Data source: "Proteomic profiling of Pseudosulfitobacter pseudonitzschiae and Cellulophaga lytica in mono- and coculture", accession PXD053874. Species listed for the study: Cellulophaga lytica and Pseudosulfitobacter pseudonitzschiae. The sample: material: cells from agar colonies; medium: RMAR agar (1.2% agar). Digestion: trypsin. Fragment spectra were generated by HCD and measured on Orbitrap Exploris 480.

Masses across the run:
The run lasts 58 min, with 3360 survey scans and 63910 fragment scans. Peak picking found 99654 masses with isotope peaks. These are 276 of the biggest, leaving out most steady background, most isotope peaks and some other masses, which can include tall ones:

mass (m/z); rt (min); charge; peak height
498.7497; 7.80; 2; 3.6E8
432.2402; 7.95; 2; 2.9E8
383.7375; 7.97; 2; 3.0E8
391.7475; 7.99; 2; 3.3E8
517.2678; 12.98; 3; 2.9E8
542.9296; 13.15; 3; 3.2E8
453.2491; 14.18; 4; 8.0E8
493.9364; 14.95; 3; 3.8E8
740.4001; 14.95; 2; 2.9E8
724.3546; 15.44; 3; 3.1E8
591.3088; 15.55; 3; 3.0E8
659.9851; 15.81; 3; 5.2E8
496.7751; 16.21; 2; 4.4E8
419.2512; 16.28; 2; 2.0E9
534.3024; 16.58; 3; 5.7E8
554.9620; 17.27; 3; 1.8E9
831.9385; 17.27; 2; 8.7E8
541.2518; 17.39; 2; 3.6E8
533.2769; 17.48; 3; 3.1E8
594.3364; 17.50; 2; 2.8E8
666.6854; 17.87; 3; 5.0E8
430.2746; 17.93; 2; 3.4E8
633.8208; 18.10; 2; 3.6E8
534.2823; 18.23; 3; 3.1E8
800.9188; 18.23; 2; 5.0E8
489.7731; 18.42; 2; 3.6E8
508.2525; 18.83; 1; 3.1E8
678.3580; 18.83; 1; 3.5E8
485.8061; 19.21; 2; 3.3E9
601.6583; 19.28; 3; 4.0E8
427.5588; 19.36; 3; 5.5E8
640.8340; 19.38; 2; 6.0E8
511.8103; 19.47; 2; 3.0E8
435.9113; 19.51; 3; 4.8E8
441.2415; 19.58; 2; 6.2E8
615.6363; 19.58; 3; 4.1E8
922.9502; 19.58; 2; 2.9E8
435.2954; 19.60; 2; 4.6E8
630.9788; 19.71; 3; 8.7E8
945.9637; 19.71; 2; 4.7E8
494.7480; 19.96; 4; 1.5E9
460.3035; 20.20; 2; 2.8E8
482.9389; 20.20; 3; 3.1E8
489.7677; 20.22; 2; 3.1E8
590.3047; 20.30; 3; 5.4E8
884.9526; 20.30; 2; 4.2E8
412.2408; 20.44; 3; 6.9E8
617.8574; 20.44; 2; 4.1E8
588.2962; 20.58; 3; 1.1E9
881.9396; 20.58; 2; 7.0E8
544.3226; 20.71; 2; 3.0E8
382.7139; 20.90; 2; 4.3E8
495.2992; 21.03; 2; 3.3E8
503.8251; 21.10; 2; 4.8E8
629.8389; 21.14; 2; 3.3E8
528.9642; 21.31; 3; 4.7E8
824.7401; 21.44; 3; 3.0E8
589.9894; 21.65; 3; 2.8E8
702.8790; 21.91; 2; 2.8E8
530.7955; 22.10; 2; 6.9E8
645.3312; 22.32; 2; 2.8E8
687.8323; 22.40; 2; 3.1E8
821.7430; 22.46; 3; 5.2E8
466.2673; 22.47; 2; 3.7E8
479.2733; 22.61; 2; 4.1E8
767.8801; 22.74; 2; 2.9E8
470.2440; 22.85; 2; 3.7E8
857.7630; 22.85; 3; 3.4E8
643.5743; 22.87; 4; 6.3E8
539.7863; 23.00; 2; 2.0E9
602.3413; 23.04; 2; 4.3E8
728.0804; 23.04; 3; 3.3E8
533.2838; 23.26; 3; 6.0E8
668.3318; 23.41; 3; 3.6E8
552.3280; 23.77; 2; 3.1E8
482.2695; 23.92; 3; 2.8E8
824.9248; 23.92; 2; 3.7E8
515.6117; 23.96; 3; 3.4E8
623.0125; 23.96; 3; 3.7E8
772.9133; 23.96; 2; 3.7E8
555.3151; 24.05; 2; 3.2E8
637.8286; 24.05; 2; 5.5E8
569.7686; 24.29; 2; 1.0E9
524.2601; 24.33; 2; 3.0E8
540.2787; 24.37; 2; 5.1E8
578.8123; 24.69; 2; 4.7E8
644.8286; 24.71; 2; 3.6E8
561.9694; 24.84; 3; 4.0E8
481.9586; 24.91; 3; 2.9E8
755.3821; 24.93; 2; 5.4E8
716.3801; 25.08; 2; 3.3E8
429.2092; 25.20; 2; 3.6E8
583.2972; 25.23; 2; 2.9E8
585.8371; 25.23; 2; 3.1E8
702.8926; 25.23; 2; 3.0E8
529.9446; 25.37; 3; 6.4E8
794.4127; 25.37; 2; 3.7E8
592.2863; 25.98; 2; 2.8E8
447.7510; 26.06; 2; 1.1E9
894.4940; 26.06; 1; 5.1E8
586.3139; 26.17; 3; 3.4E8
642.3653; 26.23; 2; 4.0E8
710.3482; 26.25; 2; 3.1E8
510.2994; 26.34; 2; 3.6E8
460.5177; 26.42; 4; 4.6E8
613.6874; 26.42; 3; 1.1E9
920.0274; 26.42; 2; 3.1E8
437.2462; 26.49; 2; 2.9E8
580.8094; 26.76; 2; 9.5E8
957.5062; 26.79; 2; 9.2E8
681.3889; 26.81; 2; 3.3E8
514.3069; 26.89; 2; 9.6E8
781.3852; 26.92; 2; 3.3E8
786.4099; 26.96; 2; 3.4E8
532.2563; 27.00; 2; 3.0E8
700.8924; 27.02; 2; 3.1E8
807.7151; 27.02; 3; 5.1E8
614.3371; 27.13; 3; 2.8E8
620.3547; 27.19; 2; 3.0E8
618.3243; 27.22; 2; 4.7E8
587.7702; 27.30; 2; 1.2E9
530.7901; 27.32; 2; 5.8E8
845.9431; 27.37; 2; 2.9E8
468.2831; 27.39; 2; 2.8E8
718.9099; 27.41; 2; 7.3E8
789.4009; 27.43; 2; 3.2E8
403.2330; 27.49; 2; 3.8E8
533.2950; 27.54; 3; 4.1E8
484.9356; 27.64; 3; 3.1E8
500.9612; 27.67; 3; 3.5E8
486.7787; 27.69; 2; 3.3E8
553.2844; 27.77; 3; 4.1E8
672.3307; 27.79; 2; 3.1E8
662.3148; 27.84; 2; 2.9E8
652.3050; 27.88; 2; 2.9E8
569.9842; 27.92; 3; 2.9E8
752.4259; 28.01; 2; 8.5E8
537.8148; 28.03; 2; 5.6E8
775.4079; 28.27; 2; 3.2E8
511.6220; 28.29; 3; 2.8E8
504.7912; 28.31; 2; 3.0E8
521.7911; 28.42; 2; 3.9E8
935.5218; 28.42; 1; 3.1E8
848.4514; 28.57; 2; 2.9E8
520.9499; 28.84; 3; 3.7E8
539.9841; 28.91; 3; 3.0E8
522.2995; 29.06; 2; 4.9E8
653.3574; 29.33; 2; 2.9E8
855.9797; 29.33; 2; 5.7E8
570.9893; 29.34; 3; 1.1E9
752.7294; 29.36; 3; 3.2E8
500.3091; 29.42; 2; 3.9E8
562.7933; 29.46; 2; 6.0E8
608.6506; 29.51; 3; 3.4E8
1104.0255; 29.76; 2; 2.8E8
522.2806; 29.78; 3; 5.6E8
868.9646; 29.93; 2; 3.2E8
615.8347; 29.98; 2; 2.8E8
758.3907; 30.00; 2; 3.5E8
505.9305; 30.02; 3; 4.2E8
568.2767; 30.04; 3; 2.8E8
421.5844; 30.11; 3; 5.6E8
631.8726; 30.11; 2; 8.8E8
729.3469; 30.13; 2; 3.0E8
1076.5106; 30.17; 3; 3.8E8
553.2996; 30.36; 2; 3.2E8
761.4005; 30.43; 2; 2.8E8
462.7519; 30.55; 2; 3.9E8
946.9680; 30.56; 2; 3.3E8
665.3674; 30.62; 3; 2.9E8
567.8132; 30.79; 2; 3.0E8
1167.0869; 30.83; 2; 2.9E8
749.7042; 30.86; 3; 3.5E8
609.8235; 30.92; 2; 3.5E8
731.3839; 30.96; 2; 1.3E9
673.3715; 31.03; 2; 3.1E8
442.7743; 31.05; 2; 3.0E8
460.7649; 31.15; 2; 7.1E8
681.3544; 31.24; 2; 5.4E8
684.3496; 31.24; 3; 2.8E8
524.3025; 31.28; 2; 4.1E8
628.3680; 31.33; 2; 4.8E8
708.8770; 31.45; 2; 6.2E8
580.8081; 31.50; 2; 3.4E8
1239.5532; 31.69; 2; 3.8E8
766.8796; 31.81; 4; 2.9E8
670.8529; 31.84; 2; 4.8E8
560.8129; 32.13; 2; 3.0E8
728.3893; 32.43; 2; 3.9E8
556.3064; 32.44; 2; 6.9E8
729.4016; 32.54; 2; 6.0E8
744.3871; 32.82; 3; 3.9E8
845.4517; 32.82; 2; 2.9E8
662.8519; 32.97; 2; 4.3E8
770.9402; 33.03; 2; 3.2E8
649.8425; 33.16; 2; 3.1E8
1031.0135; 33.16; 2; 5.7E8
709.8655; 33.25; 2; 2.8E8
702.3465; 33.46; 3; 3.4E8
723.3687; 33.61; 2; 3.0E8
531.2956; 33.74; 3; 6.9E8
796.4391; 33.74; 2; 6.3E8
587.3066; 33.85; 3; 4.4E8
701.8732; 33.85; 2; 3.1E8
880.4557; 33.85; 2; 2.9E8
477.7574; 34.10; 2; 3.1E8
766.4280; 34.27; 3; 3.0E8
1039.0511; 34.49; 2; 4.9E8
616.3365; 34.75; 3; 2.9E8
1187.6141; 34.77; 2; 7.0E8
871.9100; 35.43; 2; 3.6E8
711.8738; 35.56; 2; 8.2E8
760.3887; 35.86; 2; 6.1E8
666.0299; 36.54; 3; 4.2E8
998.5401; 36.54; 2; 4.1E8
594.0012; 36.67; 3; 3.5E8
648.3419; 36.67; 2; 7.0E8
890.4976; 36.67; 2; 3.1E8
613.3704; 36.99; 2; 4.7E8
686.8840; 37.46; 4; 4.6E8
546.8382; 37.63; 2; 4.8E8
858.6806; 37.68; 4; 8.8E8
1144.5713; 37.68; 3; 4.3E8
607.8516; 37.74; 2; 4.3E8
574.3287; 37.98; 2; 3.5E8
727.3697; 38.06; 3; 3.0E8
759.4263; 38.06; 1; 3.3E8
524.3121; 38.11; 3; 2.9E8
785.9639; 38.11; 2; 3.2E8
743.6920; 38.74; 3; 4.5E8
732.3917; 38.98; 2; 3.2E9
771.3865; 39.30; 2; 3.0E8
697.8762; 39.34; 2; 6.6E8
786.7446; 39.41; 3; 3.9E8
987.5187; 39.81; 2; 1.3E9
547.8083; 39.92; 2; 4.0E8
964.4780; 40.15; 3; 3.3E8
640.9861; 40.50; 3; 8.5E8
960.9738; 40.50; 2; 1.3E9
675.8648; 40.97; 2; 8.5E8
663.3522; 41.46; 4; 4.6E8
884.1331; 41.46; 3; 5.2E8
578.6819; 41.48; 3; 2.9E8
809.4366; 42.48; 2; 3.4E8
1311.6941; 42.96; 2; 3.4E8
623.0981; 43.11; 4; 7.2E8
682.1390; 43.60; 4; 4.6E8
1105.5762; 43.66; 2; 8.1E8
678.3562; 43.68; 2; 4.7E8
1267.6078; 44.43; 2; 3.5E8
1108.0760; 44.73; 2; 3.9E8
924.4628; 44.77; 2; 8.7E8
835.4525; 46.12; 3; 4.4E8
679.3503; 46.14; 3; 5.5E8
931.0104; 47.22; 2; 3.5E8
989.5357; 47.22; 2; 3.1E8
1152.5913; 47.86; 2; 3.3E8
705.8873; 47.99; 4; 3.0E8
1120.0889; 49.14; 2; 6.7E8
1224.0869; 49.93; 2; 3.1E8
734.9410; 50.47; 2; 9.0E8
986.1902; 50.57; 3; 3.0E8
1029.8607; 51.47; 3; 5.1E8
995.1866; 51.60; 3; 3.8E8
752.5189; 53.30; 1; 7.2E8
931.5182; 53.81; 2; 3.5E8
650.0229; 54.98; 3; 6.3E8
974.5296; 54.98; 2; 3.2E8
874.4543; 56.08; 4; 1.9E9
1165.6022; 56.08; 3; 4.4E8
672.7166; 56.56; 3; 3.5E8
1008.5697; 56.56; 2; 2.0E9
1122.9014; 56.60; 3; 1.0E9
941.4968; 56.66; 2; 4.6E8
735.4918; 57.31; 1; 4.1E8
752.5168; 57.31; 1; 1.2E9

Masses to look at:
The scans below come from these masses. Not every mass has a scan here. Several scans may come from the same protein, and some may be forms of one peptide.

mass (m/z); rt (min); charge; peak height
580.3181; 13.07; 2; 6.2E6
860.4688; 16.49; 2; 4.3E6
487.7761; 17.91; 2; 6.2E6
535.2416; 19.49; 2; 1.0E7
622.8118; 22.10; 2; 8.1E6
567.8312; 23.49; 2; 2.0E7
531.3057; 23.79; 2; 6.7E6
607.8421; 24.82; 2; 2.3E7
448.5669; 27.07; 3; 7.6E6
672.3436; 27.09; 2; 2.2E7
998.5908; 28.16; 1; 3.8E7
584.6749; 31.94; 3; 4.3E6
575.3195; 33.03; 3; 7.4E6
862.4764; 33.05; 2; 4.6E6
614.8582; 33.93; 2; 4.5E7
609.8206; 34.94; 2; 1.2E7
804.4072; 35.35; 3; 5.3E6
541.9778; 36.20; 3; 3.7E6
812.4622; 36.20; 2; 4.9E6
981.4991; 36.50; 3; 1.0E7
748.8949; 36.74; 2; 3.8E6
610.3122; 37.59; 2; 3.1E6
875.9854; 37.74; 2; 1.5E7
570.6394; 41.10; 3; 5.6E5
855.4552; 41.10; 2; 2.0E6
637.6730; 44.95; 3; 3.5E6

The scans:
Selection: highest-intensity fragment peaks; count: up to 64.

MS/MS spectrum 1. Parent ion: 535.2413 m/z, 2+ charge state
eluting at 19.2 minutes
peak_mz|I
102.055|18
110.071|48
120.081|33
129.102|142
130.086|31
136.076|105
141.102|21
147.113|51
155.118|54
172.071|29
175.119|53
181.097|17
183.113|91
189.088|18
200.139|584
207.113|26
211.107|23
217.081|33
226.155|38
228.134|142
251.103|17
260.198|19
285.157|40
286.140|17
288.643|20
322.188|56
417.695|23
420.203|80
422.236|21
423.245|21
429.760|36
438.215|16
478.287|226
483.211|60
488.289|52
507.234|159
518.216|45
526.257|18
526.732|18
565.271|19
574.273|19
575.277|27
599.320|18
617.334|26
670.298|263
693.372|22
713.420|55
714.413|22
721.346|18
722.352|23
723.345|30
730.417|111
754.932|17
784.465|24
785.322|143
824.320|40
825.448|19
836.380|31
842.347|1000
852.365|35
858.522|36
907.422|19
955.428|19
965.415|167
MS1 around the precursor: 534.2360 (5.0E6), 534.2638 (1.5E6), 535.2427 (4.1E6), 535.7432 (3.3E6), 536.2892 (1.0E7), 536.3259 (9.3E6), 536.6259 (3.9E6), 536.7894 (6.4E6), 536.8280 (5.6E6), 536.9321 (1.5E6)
Candidates, best first:
1) NLGDYSGGMR, 0.99
Protein: Phosphonate-transporting ATPase (Celly_1557, F0R9P9)
Assignments:
136.076	Imm-Y
175.119	y(1)
200.139	a(2)
211.107	b(2)-17
228.134	b(2)
251.103	internal YS
285.157	b(3)
286.140	internal LGD
420.203	y(4)
507.234	y(5)
526.732	p-17^2
670.298	y(6)
785.322	y(7)
842.347	y(8)
955.428	y(9)

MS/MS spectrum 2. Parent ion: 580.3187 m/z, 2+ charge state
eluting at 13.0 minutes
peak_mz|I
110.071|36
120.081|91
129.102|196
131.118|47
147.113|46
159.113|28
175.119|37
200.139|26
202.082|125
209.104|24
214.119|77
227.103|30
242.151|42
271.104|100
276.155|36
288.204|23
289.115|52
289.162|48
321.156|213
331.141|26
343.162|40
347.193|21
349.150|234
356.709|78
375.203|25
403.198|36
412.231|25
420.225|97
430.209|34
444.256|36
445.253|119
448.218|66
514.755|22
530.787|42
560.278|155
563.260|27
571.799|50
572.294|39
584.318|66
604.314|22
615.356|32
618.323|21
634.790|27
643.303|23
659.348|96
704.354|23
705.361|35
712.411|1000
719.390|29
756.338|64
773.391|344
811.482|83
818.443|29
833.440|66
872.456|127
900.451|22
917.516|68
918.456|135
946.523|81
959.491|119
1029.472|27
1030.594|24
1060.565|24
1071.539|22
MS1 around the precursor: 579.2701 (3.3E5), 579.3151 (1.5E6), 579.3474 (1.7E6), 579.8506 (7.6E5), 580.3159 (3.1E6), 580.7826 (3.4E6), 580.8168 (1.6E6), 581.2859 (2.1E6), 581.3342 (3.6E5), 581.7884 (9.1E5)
Candidates, best first:
1) SGGFVPGTRPGK, 0.70
2) other, 0.30
Protein: Protein translocase subunit SecY (secY, F0RF12), if the peptide is right
Assignments:
120.081	Imm-F
129.102	y(1)-18
147.113	y(1)
202.082	b(3)
321.156	a(4)
331.141	b(4)-18
349.150	b(4)
356.709	y(7)^2
412.231	internal PGTR
420.225	a(5)
430.209	b(5)-18
448.218	b(5)
571.799	p-17^2
615.356	y(6)
712.411	y(7)
811.482	y(8)

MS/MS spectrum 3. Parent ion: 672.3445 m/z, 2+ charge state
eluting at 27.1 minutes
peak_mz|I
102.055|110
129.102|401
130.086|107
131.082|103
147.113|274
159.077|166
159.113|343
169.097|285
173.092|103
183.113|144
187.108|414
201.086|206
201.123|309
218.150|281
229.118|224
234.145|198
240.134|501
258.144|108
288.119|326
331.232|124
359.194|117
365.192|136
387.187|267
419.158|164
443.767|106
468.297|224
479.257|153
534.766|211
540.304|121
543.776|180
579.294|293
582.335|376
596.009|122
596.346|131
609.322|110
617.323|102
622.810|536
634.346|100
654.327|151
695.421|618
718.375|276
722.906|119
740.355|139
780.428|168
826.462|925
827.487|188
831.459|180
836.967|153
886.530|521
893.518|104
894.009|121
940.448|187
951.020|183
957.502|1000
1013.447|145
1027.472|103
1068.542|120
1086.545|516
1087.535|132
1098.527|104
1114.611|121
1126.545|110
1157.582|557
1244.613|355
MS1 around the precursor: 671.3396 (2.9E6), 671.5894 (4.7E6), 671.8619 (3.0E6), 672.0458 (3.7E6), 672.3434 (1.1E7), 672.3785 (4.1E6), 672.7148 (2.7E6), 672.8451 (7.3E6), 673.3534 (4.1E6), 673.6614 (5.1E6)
Candidates, best first:
1) VSAEMMLNHIAK, 0.99
Protein: Phosphonate-transporting ATPase (Celly_1557, F0R9P9)
Assignments:
102.055	Imm-E
129.102	y(1)-18
130.086	y(1)-17
131.082	internal SA-28
147.113	y(1)
159.077	internal SA
159.113	a(2)
169.097	b(2)-18
173.092	internal AE-28
187.108	b(2)
201.086	internal AE
201.123	y(2)-17
218.150	y(2)
240.134	b(3)-18
258.144	b(3)
288.119	internal SAE
331.232	y(3)
359.194	a(4)
365.192	internal LNH
387.187	b(4)
419.158	internal SAEM
468.297	y(4)
479.257	y(8)^2
534.766	y(9)-18^2
543.776	y(9)^2
579.294	y(10)^2
582.335	y(5)
622.810	y(11)^2
695.421	y(6)
826.462	y(7)
957.502	y(8)
1013.447	b(9)
1068.542	y(9)-18
1086.545	y(9)
1126.545	b(10)
1157.582	y(10)
1244.613	y(11)

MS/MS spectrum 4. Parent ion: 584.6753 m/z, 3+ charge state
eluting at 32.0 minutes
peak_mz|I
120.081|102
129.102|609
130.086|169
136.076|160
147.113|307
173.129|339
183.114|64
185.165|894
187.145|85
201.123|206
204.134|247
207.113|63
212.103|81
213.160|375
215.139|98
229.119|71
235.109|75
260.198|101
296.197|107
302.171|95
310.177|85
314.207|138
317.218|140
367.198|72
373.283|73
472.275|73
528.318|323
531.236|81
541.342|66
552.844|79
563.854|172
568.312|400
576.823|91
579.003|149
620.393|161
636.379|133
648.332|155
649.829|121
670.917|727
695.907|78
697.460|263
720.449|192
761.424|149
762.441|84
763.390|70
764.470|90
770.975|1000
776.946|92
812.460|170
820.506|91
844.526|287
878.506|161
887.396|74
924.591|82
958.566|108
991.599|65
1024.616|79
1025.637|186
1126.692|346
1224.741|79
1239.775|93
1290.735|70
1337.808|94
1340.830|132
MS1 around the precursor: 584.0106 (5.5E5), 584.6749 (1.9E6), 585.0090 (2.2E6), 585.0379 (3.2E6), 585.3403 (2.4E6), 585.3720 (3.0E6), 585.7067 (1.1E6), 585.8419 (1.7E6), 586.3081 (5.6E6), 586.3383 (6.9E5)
Candidates, best first:
1) KAYVADLLNKVNLYK, 0.99
Protein: Phosphonate-transporting ATPase (Celly_1557, F0R9P9)
Assignments:
129.102	y(1)-18
130.086	y(1)-17
136.076	Imm-Y
147.113	y(1)
183.114	b(2)-17
310.177	y(2)
552.844	y(9)^2
579.003	p-17^3
636.379	y(5)
648.332	b(6)
761.424	b(7)
764.470	y(6)
776.946	y(13)^2
812.460	y(14)^2
878.506	y(7)
991.599	y(8)
1290.735	y(11)
Probably mixed in: LVTVTITTARPGIIIGK, charge 3, m/z 585.04; its peaks: y(2) 204.134, b(2) 213.160, b(3) 314.207, y(3) 317.218, y(7) 697.460, y(11) 1126.692, y(12) 1239.775, y(13) 1340.830

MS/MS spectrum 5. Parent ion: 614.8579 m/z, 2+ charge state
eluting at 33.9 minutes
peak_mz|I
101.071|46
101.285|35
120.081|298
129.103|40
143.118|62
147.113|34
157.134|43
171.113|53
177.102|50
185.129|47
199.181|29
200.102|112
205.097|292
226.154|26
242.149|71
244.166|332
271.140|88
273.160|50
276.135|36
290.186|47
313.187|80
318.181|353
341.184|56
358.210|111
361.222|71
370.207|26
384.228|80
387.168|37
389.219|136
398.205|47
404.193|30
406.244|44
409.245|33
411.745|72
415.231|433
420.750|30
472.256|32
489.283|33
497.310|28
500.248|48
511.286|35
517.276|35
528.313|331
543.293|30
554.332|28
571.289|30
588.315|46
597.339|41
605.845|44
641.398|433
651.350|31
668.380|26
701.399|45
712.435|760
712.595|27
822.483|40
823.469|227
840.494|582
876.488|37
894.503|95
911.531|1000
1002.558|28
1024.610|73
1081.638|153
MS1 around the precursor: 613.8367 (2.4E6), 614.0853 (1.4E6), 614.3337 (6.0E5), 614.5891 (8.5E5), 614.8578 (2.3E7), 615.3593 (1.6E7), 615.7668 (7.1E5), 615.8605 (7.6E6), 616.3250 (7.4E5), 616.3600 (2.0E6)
Candidates, best first:
1) FGIAQALIGNPK, 0.99
Protein: Phosphonate-transporting ATPase (Celly_1557, F0R9P9)
Assignments:
101.071	Imm-Q
120.081	Imm-F
129.103	y(1)-18
143.118	internal GI-28
147.113	y(1)
157.134	internal IA-28
171.113	internal GI
177.102	a(2)
185.129	internal IA
200.102	internal AQ
205.097	b(2)
226.154	y(2)-18
242.149	internal GIA
244.166	y(2)
271.140	internal AQA
290.186	a(3)
313.187	internal IAQ
318.181	b(3)
341.184	y(3)-17
358.210	y(3)
361.222	a(4)
370.207	internal GIAQ
389.219	b(4)
398.205	y(4)-17
415.231	y(4)
420.750	y(8)^2
489.283	a(5)
500.248	b(5)-17
511.286	y(5)-17
517.276	b(5)
528.313	y(5)
571.289	b(6)-17
588.315	b(6)
605.845	p-18^2
641.398	y(6)
701.399	b(7)
712.435	y(7)
823.469	y(8)-17
840.494	y(8)
894.503	y(9)-17
911.531	y(9)
1024.610	y(10)
1081.638	y(11)

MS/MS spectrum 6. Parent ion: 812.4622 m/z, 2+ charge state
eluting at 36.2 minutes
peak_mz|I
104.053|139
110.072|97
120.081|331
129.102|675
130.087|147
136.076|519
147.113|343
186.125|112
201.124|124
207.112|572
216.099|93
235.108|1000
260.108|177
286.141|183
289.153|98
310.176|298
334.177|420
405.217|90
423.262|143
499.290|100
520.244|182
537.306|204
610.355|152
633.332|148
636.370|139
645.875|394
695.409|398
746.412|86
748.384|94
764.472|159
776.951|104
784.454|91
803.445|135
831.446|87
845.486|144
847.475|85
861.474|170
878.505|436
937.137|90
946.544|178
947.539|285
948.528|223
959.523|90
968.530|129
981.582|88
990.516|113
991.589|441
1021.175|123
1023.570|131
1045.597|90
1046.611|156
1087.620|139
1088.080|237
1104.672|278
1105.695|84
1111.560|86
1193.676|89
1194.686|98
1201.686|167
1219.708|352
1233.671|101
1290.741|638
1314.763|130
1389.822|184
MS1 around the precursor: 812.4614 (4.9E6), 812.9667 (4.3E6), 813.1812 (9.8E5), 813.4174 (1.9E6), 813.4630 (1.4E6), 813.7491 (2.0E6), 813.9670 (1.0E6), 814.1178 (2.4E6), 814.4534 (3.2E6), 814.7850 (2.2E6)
Relative to scan 4, this peptide measures about 128.09 Da lighter. Recurring here: scan 4's y(1), y(2), y(5), y(6), y(7), y(8), y(11) and y(13)^2. Shifted by that mass: scan 4's b(6) to 520.244 (b(5) here), b(7) to 633.332 (b(6) here).
Candidates, best first:
1) AYVADLLNKVNLYK, 0.99
Protein: Phosphonate-transporting ATPase (Celly_1557, F0R9P9)
Assignments:
129.102	y(1)-18
130.087	y(1)-17
136.076	Imm-Y
147.113	y(1)
207.112	a(2)
235.108	b(2)
286.141	internal VAD
310.176	y(2)
334.177	b(3)
405.217	b(4)
423.262	y(3)
520.244	b(5)
537.306	y(4)
610.355	y(10)^2
633.332	b(6)
636.370	y(5)
645.875	y(11)^2
695.409	y(12)^2
746.412	b(7)
764.472	y(6)
776.951	y(13)^2
803.445	p-18^2
861.474	y(7)-17
878.505	y(7)
991.589	y(8)
1087.620	b(10)
1104.672	y(9)
1201.686	y(10)-18
1219.708	y(10)
1290.741	y(11)
1314.763	b(12)
1389.822	y(12)

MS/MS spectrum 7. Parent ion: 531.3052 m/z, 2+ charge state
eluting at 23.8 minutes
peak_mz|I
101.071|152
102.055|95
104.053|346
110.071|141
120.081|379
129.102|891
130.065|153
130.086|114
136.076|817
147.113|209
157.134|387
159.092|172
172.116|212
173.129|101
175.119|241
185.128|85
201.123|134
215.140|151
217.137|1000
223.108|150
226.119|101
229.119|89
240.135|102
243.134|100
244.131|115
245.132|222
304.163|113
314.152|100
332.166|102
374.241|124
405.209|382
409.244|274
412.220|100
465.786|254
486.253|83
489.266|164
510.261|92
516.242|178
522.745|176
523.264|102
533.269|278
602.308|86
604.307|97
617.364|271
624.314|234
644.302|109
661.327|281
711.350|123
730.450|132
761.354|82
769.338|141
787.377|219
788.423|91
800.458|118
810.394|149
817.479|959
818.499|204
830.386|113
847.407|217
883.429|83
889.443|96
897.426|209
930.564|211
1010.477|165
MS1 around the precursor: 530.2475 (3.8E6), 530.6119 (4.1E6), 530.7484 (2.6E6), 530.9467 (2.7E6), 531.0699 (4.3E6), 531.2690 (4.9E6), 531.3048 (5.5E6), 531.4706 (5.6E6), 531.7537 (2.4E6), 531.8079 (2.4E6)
Candidates, best first:
1) MLSIKDLNK, 0.99
Protein: Phosphonate-transporting ATPase (Celly_1557, F0R9P9)
Assignments:
104.053	Imm-M
129.102	y(1)-18
130.086	y(1)-17
147.113	y(1)
217.137	a(2)
244.131	y(2)-17
245.132	b(2)
314.152	b(3)-18
332.166	b(3)
374.241	y(3)
409.244	y(7)^2
465.786	y(8)^2
489.266	y(4)
617.364	y(5)
730.450	y(6)
800.458	y(7)-17
817.479	y(7)
930.564	y(8)

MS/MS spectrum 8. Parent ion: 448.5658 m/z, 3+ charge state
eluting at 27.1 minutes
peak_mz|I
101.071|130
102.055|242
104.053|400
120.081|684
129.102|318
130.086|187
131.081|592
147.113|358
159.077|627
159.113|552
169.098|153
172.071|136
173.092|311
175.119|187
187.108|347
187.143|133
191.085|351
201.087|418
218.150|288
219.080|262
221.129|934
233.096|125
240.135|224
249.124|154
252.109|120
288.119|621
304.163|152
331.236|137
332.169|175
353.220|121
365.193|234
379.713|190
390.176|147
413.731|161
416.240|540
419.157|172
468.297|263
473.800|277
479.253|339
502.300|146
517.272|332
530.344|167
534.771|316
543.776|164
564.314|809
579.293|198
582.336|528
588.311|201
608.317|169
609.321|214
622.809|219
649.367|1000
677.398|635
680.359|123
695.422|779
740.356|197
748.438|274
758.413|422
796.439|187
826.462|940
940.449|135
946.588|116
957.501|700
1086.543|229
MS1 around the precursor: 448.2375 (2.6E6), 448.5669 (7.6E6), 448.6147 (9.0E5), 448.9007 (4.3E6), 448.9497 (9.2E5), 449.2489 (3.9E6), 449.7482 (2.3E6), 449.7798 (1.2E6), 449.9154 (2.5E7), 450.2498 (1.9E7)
The same neutral mass as scan 3, in a different charge state and at about the same time. The peaks in common include scan 3's y(6), y(7), y(8), y(8)^2, y(9), y(9)^2, y(10)^2 and y(11)^2.
Candidates, best first:
1) VSAEMMLNHIAK, 0.99
Protein: Phosphonate-transporting ATPase (Celly_1557, F0R9P9)
Assignments:
102.055	Imm-E
104.053	Imm-M
129.102	y(1)-18
130.086	y(1)-17
147.113	y(1)
159.113	a(2)
169.098	b(2)-18
187.108	b(2)
218.150	y(2)
240.135	b(3)-18
288.119	internal SAE
331.236	y(3)
365.193	internal LNH
413.731	y(7)^2
419.157	internal SAEM
468.297	y(4)
479.253	y(8)^2
534.771	y(9)-18^2
543.776	y(9)^2
579.293	y(10)^2
582.336	y(5)
622.809	y(11)^2
695.422	y(6)
826.462	y(7)
957.501	y(8)
1086.543	y(9)

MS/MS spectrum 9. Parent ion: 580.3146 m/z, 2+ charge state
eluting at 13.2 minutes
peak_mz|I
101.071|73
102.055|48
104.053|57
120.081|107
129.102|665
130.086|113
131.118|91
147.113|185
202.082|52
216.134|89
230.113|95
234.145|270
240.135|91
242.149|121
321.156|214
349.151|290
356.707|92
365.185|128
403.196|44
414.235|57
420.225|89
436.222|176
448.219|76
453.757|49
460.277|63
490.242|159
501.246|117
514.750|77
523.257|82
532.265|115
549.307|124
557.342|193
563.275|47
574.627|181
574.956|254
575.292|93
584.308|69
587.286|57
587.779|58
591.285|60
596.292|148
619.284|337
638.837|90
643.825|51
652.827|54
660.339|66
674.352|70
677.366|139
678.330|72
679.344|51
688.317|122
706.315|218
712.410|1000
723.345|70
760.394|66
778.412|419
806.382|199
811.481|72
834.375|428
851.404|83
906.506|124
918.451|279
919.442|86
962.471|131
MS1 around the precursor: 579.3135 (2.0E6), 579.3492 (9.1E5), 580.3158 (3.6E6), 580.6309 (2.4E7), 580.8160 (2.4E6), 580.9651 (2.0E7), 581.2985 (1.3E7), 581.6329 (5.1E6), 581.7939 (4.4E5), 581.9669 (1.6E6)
Candidates, best first:
1) SGGFVPGTRPGK, 0.60
2) other, 0.40
Protein: Protein translocase subunit SecY (secY, F0RF12), if the peptide is right
Assignments:
120.081	Imm-F
129.102	y(1)-18
130.086	y(1)-17
147.113	y(1)
202.082	b(3)
321.156	a(4)
349.151	b(4)
356.707	y(7)^2
420.225	a(5)
448.219	b(5)
712.410	y(7)
811.481	y(8)
Probably mixed in: RFGEESQKTQIAMSK, charge 3, m/z 580.63; its peaks: y(2) 234.145, y(3) 365.185, y(4) 436.222, b(4) 490.242, y(5) 549.307, b(5) 619.284, y(6) 677.366, b(6) 706.315, y(7) 778.412, b(7) 834.375, y(8) 906.506, b(8) 962.471

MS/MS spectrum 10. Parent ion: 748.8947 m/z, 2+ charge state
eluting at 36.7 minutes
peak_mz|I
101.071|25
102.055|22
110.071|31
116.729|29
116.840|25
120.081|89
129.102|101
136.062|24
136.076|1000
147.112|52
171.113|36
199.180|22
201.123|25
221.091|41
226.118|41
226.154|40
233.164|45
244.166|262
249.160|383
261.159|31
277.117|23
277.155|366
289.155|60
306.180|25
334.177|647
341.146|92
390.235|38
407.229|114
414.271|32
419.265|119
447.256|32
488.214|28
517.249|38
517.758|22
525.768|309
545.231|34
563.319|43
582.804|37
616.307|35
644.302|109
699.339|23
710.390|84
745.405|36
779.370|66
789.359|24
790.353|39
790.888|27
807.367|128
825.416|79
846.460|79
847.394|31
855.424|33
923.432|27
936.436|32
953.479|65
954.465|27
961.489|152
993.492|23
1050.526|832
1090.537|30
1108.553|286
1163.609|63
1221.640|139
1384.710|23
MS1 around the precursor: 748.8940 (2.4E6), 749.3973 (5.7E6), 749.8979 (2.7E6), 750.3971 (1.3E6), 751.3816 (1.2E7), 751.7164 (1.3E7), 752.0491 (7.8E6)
Candidates, best first:
1) LGYLPQDFGVYPK, 0.99
Protein: Phosphonate-transporting ATPase (Celly_1557, F0R9P9)
Assignments:
101.071	Imm-Q
120.081	Imm-F
129.102	y(1)-18
136.076	Imm-Y
147.112	y(1)
171.113	b(2)
221.091	internal GY
226.118	internal PQ
226.154	y(2)-18
244.166	y(2)
249.160	internal YL-28
277.155	internal YL
306.180	a(3)
334.177	b(3)
341.146	internal PQD
407.229	y(3)
419.265	a(4)
447.256	b(4)
488.214	internal PQDF
517.249	y(9)-17^2
525.768	y(9)^2
563.319	y(5)
644.302	internal PQDFGV
710.390	y(6)
825.416	y(7)
936.436	y(8)-17
953.479	y(8)
1050.526	y(9)
1163.609	y(10)

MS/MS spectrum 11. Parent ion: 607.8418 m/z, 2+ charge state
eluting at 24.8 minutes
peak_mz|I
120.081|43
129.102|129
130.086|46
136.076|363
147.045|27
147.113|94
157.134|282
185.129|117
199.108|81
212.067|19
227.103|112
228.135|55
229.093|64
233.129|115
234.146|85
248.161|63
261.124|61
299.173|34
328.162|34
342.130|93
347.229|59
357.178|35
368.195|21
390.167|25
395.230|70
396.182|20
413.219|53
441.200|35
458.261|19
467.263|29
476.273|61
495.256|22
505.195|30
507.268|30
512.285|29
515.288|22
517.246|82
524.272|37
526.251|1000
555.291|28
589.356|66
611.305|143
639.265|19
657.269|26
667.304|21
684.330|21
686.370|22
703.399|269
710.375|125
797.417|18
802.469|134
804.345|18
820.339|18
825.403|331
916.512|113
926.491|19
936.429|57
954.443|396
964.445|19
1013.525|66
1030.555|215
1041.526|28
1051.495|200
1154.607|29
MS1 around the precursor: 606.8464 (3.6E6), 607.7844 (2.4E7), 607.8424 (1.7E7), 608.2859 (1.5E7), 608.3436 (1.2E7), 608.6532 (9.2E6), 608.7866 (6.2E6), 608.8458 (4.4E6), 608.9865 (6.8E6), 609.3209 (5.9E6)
Candidates, best first:
1) ALNNVNLEISK, 0.99
Protein: Phosphonate-transporting ATPase (Celly_1557, F0R9P9)
Assignments:
129.102	y(1)-18
130.086	y(1)-17
147.113	y(1)
157.134	a(2)
185.129	b(2)
234.146	y(2)
299.173	b(3)
328.162	internal NNV
347.229	y(3)
357.178	internal NLE
413.219	b(4)
458.261	y(4)-18
476.273	y(4)
495.256	b(5)-17
507.268	y(9)-17^2
512.285	b(5)
589.356	y(5)
686.370	y(6)-17
703.399	y(6)
802.469	y(7)
916.512	y(8)
1013.525	y(9)-17
1030.555	y(9)
Probably mixed in: YPEDVSEFTK, charge 2, m/z 607.78; its peaks: y(2) 248.161, b(2) 261.124, b(3) 390.167, y(3) 395.230, b(4) 505.195, y(4) 524.272, y(5) 611.305, y(6) 710.375, b(7) 820.339, y(7) 825.403, y(8) 954.443, y(9) 1051.495

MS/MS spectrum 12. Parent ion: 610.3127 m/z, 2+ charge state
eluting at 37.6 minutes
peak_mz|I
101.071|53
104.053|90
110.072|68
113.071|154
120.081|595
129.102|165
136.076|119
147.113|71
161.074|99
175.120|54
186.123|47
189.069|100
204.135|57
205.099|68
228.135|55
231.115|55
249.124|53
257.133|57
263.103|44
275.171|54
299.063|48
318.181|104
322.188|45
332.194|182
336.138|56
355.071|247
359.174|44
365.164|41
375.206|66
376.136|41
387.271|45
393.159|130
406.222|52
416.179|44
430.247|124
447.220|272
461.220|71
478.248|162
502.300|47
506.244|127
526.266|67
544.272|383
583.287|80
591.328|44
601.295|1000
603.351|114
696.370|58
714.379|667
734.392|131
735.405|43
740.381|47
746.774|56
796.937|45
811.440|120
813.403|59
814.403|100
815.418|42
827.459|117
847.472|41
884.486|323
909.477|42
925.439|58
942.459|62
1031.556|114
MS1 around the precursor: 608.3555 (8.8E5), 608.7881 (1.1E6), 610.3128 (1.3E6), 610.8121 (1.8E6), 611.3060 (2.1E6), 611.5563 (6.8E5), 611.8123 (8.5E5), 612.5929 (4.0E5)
Candidates, best first:
1) GMFGLLGPN[+0.9840]GAGK, 0.99
Protein: Phosphonate-transporting ATPase (Celly_1557, F0R9P9)
Assignments:
104.053	Imm-M
120.081	Imm-F
129.102	y(1)-18
147.113	y(1)
161.074	a(2)
186.123	y(2)-18
189.069	b(2)
204.135	y(2)
205.099	internal FG
275.171	y(3)
318.181	internal FGL
332.194	y(4)
336.138	b(3)
365.164	a(4)
393.159	b(4)
447.220	y(5)
478.248	a(5)
506.244	b(5)
544.272	y(6)
601.295	y(7)
714.379	y(8)
827.459	y(9)
884.486	y(10)
1031.556	y(11)

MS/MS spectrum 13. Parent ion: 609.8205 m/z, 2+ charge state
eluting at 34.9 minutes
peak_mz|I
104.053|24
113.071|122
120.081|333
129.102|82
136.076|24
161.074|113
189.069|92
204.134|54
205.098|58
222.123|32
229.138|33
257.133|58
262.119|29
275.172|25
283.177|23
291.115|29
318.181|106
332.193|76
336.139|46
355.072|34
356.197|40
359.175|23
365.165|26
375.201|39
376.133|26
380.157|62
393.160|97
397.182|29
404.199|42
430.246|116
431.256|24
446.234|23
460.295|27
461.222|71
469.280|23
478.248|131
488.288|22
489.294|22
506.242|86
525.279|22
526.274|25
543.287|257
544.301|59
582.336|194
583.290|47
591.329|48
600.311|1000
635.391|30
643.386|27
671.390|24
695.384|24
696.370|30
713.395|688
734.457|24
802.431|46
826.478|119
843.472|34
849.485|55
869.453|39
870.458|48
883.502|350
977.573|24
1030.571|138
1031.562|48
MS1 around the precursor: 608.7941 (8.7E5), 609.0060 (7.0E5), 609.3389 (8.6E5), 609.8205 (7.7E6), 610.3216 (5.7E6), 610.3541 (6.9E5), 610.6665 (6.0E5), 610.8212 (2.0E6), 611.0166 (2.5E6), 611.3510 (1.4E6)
Compared with scan 12, this peptide measures about 0.98 Da lighter. The peaks in common include that scan's b(2), b(3), b(4), b(5), y(2), y(3) and y(4). Moved by the same mass: that scan's y(5) to 446.234, y(6) to 543.287, y(7) to 600.311, y(8) to 713.395, y(9) to 826.478.
Candidates, best first:
1) GMFGLLGPNGAGK, 0.99
Protein: Phosphonate-transporting ATPase (Celly_1557, F0R9P9)
Assignments:
104.053	Imm-M
120.081	Imm-F
129.102	y(1)-18
161.074	a(2)
189.069	b(2)
204.134	y(2)
205.098	internal FG
275.172	y(3)
318.181	internal FGL
332.193	y(4)
336.139	b(3)
365.165	a(4)
393.160	b(4)
397.182	internal PNGAG
446.234	y(5)
478.248	a(5)
506.242	b(5)
543.287	y(6)
583.290	y(7)-17
600.311	y(7)
696.370	y(8)-17
713.395	y(8)
826.478	y(9)
883.502	y(10)
1030.571	y(11)
Probably mixed in: EIKDVLAYLR, charge 2, m/z 610.36; its peaks: y(5) 635.391, y(6) 734.457, y(7) 849.485, y(8) 977.573

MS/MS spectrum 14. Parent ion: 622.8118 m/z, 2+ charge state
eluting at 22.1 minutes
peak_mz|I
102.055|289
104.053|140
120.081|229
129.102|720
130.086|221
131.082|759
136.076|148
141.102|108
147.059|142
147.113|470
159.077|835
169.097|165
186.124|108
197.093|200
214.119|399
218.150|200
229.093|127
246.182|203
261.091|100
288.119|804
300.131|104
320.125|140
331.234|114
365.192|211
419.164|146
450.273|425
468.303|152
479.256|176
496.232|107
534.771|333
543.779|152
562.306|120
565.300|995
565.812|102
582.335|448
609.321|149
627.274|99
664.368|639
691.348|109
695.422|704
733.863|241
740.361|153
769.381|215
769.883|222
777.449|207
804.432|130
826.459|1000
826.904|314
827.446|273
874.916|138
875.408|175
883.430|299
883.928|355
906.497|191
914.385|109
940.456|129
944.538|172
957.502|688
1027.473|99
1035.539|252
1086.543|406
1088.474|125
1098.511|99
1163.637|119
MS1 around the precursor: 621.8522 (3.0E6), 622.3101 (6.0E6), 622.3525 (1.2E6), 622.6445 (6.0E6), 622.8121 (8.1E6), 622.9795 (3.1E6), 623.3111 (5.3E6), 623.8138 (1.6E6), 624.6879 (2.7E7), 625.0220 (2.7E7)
Compared with scan 3, the neutral mass is about 99.07 Da lighter. The peaks in common include that scan's y(3), y(5), y(6), y(7), y(8), y(8)^2, y(9) and y(9)^2. Moved by the same mass: that scan's b(3) to 159.077 (b(2) here), b(4) to 288.119 (b(3) here), b(9) to 914.385 (b(8) here), b(10) to 1027.473 (b(9) here).
Candidates, best first:
1) SAEMMLNHIAK, 0.99
Protein: Phosphonate-transporting ATPase (Celly_1557, F0R9P9)
Assignments:
102.055	Imm-E
104.053	Imm-M
129.102	y(1)-18
130.086	y(1)-17
131.082	a(2)
147.113	y(1)
159.077	b(2)
218.150	y(2)
261.091	internal EM
288.119	b(3)
331.234	y(3)
365.192	internal LNH
419.164	b(4)
479.256	y(8)^2
496.232	internal MLNH
534.771	y(9)-18^2
543.779	y(9)^2
582.335	y(5)
695.422	y(6)
826.459	y(7)
914.385	b(8)
957.502	y(8)
1027.473	b(9)
1086.543	y(9)
1098.511	b(10)

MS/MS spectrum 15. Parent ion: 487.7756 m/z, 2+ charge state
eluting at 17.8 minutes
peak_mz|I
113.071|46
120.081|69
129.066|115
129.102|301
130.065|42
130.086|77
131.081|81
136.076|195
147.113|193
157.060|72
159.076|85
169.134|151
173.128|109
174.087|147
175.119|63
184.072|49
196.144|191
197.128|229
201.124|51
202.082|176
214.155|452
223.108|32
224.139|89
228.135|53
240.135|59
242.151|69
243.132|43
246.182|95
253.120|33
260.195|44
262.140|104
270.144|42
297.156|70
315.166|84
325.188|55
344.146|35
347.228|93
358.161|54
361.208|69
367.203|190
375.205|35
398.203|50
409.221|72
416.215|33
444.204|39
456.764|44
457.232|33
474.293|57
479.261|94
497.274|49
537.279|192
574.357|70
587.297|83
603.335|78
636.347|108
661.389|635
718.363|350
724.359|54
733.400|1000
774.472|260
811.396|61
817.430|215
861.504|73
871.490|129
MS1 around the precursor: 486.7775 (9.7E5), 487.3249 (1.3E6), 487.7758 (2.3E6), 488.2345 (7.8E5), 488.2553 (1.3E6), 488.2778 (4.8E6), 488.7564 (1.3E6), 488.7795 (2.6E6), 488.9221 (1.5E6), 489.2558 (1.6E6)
Candidates, best first:
1) QIPVQYAR, 0.99
Protein: Protein translocase subunit SecY (secY, F0RF12)
Assignments:
136.076	Imm-Y
175.119	y(1)
214.155	a(2)
224.139	b(2)-18
242.151	b(2)
325.188	internal PVQ
367.203	y(6)^2
409.221	y(3)
479.261	p-17^2
537.279	y(4)
636.347	y(5)
733.400	y(6)
Probably mixed in: GTVDEIVDK, charge 2, m/z 488.25; its peaks: y(1) 147.113, b(2) 159.076, y(2) 262.140, y(3) 361.208, y(4) 474.293, y(5) 603.335, y(6) 718.363, y(7) 817.430

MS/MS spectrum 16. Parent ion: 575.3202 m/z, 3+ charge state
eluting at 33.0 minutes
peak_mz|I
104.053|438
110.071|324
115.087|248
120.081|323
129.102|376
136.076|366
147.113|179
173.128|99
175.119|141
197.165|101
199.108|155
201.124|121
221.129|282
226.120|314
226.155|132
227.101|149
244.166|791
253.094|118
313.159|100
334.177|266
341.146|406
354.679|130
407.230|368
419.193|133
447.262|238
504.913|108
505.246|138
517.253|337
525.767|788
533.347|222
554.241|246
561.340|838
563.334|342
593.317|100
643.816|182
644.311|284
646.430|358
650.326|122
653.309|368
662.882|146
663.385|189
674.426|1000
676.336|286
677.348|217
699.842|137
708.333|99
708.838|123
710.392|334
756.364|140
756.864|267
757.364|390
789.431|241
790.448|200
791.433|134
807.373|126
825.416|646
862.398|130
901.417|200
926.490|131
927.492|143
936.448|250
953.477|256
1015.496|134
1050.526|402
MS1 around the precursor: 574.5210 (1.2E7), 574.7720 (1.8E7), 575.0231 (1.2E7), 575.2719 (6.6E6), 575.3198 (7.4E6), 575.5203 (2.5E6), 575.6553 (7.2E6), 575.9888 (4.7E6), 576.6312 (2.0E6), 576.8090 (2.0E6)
Compared with scan 10, the neutral mass is about 227.16 Da heavier. The peaks in common include that scan's y(1), y(2), y(3), y(6), y(7), y(8), y(9) and y(9)^2. Shifted by that mass: that scan's b(3) to 561.340 (b(5) here), b(4) to 674.426 (b(6) here).
Candidates, best first:
1) KVLGYLPQDFGVYPK, 0.99
Protein: Phosphonate-transporting ATPase (Celly_1557, F0R9P9)
Assignments:
120.081	Imm-F
129.102	y(1)-18
136.076	Imm-Y
147.113	y(1)
226.120	internal PQ
226.155	y(2)-18
244.166	y(2)
334.177	internal LGY
341.146	internal PQD
407.230	y(3)
419.193	internal DFGV
447.262	internal LGYL
517.253	y(9)-17^2
525.767	y(9)^2
533.347	a(5)
561.340	b(5)
646.430	a(6)
674.426	b(6)
710.392	y(6)
789.431	b(14)^2
825.416	y(7)
936.448	y(8)-17
953.477	y(8)
1050.526	y(9)

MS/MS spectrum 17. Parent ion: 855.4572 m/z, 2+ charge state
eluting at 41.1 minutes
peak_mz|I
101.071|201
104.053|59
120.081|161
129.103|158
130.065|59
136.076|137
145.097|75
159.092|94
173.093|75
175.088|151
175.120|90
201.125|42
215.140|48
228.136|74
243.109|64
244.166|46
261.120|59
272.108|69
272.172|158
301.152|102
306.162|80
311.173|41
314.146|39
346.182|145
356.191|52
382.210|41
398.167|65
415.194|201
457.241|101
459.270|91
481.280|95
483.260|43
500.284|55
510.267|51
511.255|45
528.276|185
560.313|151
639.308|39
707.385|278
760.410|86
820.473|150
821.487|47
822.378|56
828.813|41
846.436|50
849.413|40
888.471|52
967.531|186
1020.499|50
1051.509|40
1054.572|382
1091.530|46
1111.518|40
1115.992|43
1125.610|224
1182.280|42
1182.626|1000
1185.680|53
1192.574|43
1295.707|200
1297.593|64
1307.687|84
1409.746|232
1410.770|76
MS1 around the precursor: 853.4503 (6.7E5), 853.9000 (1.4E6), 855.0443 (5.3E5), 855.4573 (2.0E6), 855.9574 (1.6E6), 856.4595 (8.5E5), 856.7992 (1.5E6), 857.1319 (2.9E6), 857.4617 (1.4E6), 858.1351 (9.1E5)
Candidates, best first:
1) TAQNLGASFIFTIGNR, 0.99
Protein: tRNA/rRNA methyltransferase (SpoU) (Celly_3049, F0RDC4)
Assignments:
101.071	Imm-Q
120.081	Imm-F
145.097	a(2)
173.093	b(2)
175.120	y(1)
215.140	internal TI
228.136	internal NL
243.109	internal QN
301.152	b(3)
314.146	internal AQN
346.182	y(3)
356.191	internal QNL
398.167	b(4)-17
415.194	b(4)
459.270	y(4)
500.284	a(5)
510.267	b(5)-18
511.255	b(5)-17
528.276	b(5)
560.313	y(5)
639.308	b(7)-17
707.385	y(6)
760.410	y(14)-18^2
820.473	y(7)
846.436	p-18^2
967.531	y(8)
1054.572	y(9)
1125.610	y(10)
1182.626	y(11)
1295.707	y(12)
1409.746	y(13)

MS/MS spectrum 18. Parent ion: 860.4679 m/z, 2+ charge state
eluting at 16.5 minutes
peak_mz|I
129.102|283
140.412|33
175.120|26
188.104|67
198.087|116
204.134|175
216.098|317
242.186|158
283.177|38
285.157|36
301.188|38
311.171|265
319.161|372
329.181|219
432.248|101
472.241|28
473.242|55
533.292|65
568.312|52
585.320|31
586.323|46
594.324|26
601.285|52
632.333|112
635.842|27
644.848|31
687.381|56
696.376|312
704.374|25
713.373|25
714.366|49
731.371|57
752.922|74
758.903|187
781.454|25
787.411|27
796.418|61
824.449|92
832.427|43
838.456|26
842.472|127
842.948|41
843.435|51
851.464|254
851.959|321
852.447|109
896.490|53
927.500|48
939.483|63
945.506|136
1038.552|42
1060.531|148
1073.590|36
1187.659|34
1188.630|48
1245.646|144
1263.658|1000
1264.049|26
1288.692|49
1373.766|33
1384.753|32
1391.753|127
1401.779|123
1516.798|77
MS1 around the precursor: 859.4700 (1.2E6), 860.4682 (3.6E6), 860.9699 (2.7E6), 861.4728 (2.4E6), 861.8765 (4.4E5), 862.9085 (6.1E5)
Candidates, best first: none found
Seems to contain ions of: NTIKPQVDKYTINGK, charge 2, m/z 859.98; its peaks: y(2) 204.134, b(2) 216.098, b(3) 329.181, b(7) 781.454, b(8) 896.490, b(11) 1288.692, b(12) 1401.779

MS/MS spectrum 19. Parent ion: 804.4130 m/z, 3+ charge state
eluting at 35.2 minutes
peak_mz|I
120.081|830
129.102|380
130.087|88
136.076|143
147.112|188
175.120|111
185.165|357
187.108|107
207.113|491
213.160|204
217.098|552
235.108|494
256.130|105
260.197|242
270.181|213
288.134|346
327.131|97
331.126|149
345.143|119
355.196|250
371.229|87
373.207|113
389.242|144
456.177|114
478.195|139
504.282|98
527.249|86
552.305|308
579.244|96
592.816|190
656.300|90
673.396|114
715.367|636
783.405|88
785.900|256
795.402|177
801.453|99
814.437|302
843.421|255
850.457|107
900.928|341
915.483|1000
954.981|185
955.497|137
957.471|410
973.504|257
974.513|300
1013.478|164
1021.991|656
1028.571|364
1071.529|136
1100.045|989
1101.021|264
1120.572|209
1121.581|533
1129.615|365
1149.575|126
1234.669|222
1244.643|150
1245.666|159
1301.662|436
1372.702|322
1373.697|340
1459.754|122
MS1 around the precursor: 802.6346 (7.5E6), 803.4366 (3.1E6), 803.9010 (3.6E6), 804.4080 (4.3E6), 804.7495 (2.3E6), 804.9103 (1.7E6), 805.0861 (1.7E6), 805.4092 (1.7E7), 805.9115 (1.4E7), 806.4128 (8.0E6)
Candidates, best first:
1) IVGVELDDTAVDLETFEHPRR, 0.99
Protein: tRNA/rRNA methyltransferase (SpoU) (Celly_3049, F0RDC4)
Assignments:
120.081	Imm-F
175.120	y(1)
185.165	a(2)
213.160	b(2)
270.181	b(3)
592.816	y(9)^2
785.900	y(13)^2
843.421	y(14)^2
900.928	y(15)^2
957.471	y(16)^2
1013.478	y(17)-17^2
1021.991	y(17)^2
1071.529	y(8)
1100.045	y(19)^2
1149.575	y(20)^2
Probably mixed in: FSAGDTITVYYEIK, charge 2, m/z 803.91; its peaks: y(1) 147.112, b(2) 235.108, y(2) 260.197, y(3) 389.242, b(5) 478.195, y(4) 552.305, b(6) 579.244, y(5) 715.367, y(6) 814.437, y(7) 915.483, y(8) 1028.571, y(9) 1129.615, y(10) 1244.643, y(11) 1301.662, y(12) 1372.702

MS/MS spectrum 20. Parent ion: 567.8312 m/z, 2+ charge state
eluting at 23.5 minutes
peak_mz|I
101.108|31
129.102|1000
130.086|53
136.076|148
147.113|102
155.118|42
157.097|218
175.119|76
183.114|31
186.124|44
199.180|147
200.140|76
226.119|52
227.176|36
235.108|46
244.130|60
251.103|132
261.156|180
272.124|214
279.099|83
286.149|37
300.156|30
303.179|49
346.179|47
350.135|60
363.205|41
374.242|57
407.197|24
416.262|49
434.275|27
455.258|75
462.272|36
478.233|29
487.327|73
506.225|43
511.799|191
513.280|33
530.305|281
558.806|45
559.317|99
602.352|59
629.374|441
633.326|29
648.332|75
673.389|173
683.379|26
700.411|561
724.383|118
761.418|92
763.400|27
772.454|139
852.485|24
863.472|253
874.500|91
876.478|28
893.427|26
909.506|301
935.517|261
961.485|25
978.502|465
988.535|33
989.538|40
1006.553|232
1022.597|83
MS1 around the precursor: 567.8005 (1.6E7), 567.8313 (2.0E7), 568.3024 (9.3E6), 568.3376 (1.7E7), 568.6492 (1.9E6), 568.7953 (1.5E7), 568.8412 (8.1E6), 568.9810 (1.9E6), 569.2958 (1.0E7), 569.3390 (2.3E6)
Against scan 4, this peptide measures about 617.36 Da lighter. The peaks in common include that scan's b(6), b(7) and y(1). Moved by the same mass: scan 4's y(7) to 261.156 (y(2) here), y(8) to 374.242 (y(3) here), y(11) to 673.389 (y(6) here).
Candidates, best first:
1) KAYVADLLNK, 0.99
Protein: Phosphonate-transporting ATPase (Celly_1557, F0R9P9)
Assignments:
101.108	a(1)
129.102	y(1)-18
130.086	y(1)-17
136.076	Imm-Y
147.113	y(1)
183.114	b(2)-17
200.140	b(2)
244.130	y(2)-17
261.156	y(2)
300.156	internal ADL
346.179	b(3)-17
363.205	b(3)
374.242	y(3)
434.275	a(4)
462.272	b(4)
487.327	y(4)
559.317	p-17^2
602.352	y(5)
648.332	b(6)
673.389	y(6)
761.418	b(7)
772.454	y(7)
874.500	b(8)
935.517	y(8)
988.535	b(9)
989.538	y(9)-17
1006.553	y(9)
Probably mixed in: GVDYAVNLQR, charge 2, m/z 567.80; its peaks: b(2) 157.097, y(1) 175.119, b(3) 272.124, y(2) 303.179, y(3) 416.262, b(5) 506.225, y(4) 530.305, y(5) 629.374, y(6) 700.411, y(7) 863.472, y(8) 978.502

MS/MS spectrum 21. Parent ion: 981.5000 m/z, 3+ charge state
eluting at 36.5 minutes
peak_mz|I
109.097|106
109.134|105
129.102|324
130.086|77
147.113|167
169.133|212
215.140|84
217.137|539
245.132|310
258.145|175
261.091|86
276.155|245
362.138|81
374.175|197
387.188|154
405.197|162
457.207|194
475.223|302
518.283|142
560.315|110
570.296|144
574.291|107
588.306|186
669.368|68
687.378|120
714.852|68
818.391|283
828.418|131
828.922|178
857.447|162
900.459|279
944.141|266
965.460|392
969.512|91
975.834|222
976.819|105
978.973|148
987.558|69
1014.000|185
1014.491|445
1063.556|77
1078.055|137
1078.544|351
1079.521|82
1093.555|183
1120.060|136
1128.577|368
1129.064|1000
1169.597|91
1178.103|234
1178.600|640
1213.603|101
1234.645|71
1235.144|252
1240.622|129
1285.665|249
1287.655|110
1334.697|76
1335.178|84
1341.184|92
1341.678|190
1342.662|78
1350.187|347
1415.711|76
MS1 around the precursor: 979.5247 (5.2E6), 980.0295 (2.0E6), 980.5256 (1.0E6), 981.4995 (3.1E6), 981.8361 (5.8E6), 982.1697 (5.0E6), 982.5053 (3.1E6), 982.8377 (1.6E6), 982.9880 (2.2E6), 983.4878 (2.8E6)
Candidates, best first: unassigned

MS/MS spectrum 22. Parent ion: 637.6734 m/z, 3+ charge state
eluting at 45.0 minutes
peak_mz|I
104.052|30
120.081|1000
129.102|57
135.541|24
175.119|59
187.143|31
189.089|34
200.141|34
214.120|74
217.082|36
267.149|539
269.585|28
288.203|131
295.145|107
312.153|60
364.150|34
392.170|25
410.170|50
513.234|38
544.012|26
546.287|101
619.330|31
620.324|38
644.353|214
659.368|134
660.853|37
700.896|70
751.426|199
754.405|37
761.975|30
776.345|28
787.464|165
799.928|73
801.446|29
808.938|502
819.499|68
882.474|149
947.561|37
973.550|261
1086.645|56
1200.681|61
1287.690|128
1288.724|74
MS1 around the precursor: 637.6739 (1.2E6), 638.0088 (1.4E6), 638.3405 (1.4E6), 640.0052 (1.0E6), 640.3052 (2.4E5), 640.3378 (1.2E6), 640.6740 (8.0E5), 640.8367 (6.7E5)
Candidates, best first:
1) FFDTISNIWKIEELR, 0.99
Protein: Protein translocase subunit SecY (secY, F0RF12)
Assignments:
120.081	Imm-F
175.119	y(1)
189.089	internal DT-28
217.082	internal DT
267.149	a(2)
288.203	y(2)
295.145	b(2)
364.150	internal FDT
410.170	b(3)
546.287	y(4)
644.353	y(10)^2
659.368	y(5)
700.896	y(11)^2
751.426	y(12)^2
787.464	y(6)
799.928	y(13)-18^2
808.938	y(13)^2
882.474	y(14)^2
973.550	y(7)
1086.645	y(8)
1200.681	y(9)
1287.690	y(10)

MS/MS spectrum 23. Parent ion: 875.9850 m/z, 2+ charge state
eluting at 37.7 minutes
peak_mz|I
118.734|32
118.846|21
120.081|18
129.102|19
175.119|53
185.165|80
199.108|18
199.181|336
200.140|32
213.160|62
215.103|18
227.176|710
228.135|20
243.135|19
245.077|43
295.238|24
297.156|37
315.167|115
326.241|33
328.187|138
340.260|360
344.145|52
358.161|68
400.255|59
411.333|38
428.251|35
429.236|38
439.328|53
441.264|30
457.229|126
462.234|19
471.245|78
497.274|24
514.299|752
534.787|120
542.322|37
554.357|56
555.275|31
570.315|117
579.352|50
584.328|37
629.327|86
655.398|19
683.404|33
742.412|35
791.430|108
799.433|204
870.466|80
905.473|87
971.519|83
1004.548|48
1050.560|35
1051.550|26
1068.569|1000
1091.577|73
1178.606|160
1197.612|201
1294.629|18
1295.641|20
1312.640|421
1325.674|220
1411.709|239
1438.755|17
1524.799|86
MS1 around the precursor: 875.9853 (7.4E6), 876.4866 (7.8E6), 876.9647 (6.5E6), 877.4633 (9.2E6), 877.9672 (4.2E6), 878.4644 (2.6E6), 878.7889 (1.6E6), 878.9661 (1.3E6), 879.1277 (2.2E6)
Candidates, best first:
1) LIIVDEPTAGLDPLER, 0.99
Protein: Phosphonate-transporting ATPase (Celly_1557, F0R9P9)
Assignments:
175.119	y(1)
185.165	internal IV-28
199.108	internal PT
199.181	a(2)
213.160	internal IV
215.103	internal VD
227.176	b(2)
243.135	internal LE
245.077	internal DE
326.241	internal IIV
328.187	internal IVD
340.260	b(3)
344.145	internal VDE
411.333	a(4)
439.328	b(4)
457.229	internal IVDE
497.274	y(4)-17
514.299	y(4)
534.787	y(10)^2
554.357	b(5)
555.275	internal PTAGLD
629.327	y(5)
683.404	b(6)
742.412	y(6)
799.433	y(7)
870.466	y(8)
971.519	y(9)
1050.560	y(10)-18
1051.550	y(10)-17
1068.569	y(10)
1197.612	y(11)
1294.629	y(12)-18
1295.641	y(12)-18 13C
1312.640	y(12)
1411.709	y(13)
1524.799	y(14)

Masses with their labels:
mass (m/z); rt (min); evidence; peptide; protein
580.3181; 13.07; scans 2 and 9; SGGFVPGTRPGK (uncertain); secY, if the peptide is right
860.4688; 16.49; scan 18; no label; -
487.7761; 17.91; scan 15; QIPVQYAR; secY
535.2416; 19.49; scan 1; NLGDYSGGMR; Phosphonate-transporting ATPase (F0R9P9)
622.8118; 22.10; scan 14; SAEMMLNHIAK; Phosphonate-transporting ATPase (F0R9P9)
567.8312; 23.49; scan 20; KAYVADLLNK; Phosphonate-transporting ATPase (F0R9P9)
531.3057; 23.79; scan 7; MLSIKDLNK; Phosphonate-transporting ATPase (F0R9P9)
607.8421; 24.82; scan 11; ALNNVNLEISK; Phosphonate-transporting ATPase (F0R9P9)
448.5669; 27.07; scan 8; VSAEMMLNHIAK; Phosphonate-transporting ATPase (F0R9P9)
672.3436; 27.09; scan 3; VSAEMMLNHIAK; Phosphonate-transporting ATPase (F0R9P9)
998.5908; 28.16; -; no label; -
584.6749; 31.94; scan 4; KAYVADLLNKVNLYK; Phosphonate-transporting ATPase (F0R9P9)
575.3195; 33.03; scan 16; KVLGYLPQDFGVYPK; Phosphonate-transporting ATPase (F0R9P9)
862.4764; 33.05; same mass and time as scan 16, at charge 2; KVLGYLPQDFGVYPK; Phosphonate-transporting ATPase (F0R9P9)
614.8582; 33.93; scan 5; FGIAQALIGNPK; Phosphonate-transporting ATPase (F0R9P9)
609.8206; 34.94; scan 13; GMFGLLGPNGAGK; Phosphonate-transporting ATPase (F0R9P9)
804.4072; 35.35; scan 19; IVGVELDDTAVDLETFEHPRR; tRNA/rRNA methyltransferase (SpoU) (F0RDC4)
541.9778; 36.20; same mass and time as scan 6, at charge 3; AYVADLLNKVNLYK; Phosphonate-transporting ATPase (F0R9P9)
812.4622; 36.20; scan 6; AYVADLLNKVNLYK; Phosphonate-transporting ATPase (F0R9P9)
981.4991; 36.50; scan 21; no label; -
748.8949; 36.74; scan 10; LGYLPQDFGVYPK; Phosphonate-transporting ATPase (F0R9P9)
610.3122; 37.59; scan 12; GMFGLLGPN[+0.9840]GAGK; Phosphonate-transporting ATPase (F0R9P9)
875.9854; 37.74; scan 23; LIIVDEPTAGLDPLER; Phosphonate-transporting ATPase (F0R9P9)
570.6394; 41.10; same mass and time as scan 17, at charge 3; TAQNLGASFIFTIGNR; tRNA/rRNA methyltransferase (SpoU) (F0RDC4)
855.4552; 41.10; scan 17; TAQNLGASFIFTIGNR; tRNA/rRNA methyltransferase (SpoU) (F0RDC4)
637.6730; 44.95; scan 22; FFDTISNIWKIEELR; secY

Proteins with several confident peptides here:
- Scans 1, 3, 4, 5, 6, 7, 8, 10, 11, 12, 13, 14, 16, 20 and 23: 13 peptides of Phosphonate-transporting ATPase (Celly_1557, F0R9P9). These scans cover residues 1-9, 17-40, 74-100, 111-125, 130-139 and 142-169 of its 293 residues.
- Scans 15 and 22: 2 peptides of Protein translocase subunit SecY (secY, F0RF12). These scans cover residues 4-18 and 243-250 of its 447 residues. Scans 2 and 9 may belong here too.
- Scans 17 and 19: 2 peptides of tRNA/rRNA methyltransferase (SpoU) (Celly_3049, F0RDC4). These scans cover residues 29-44 and 80-100 of its 152 residues.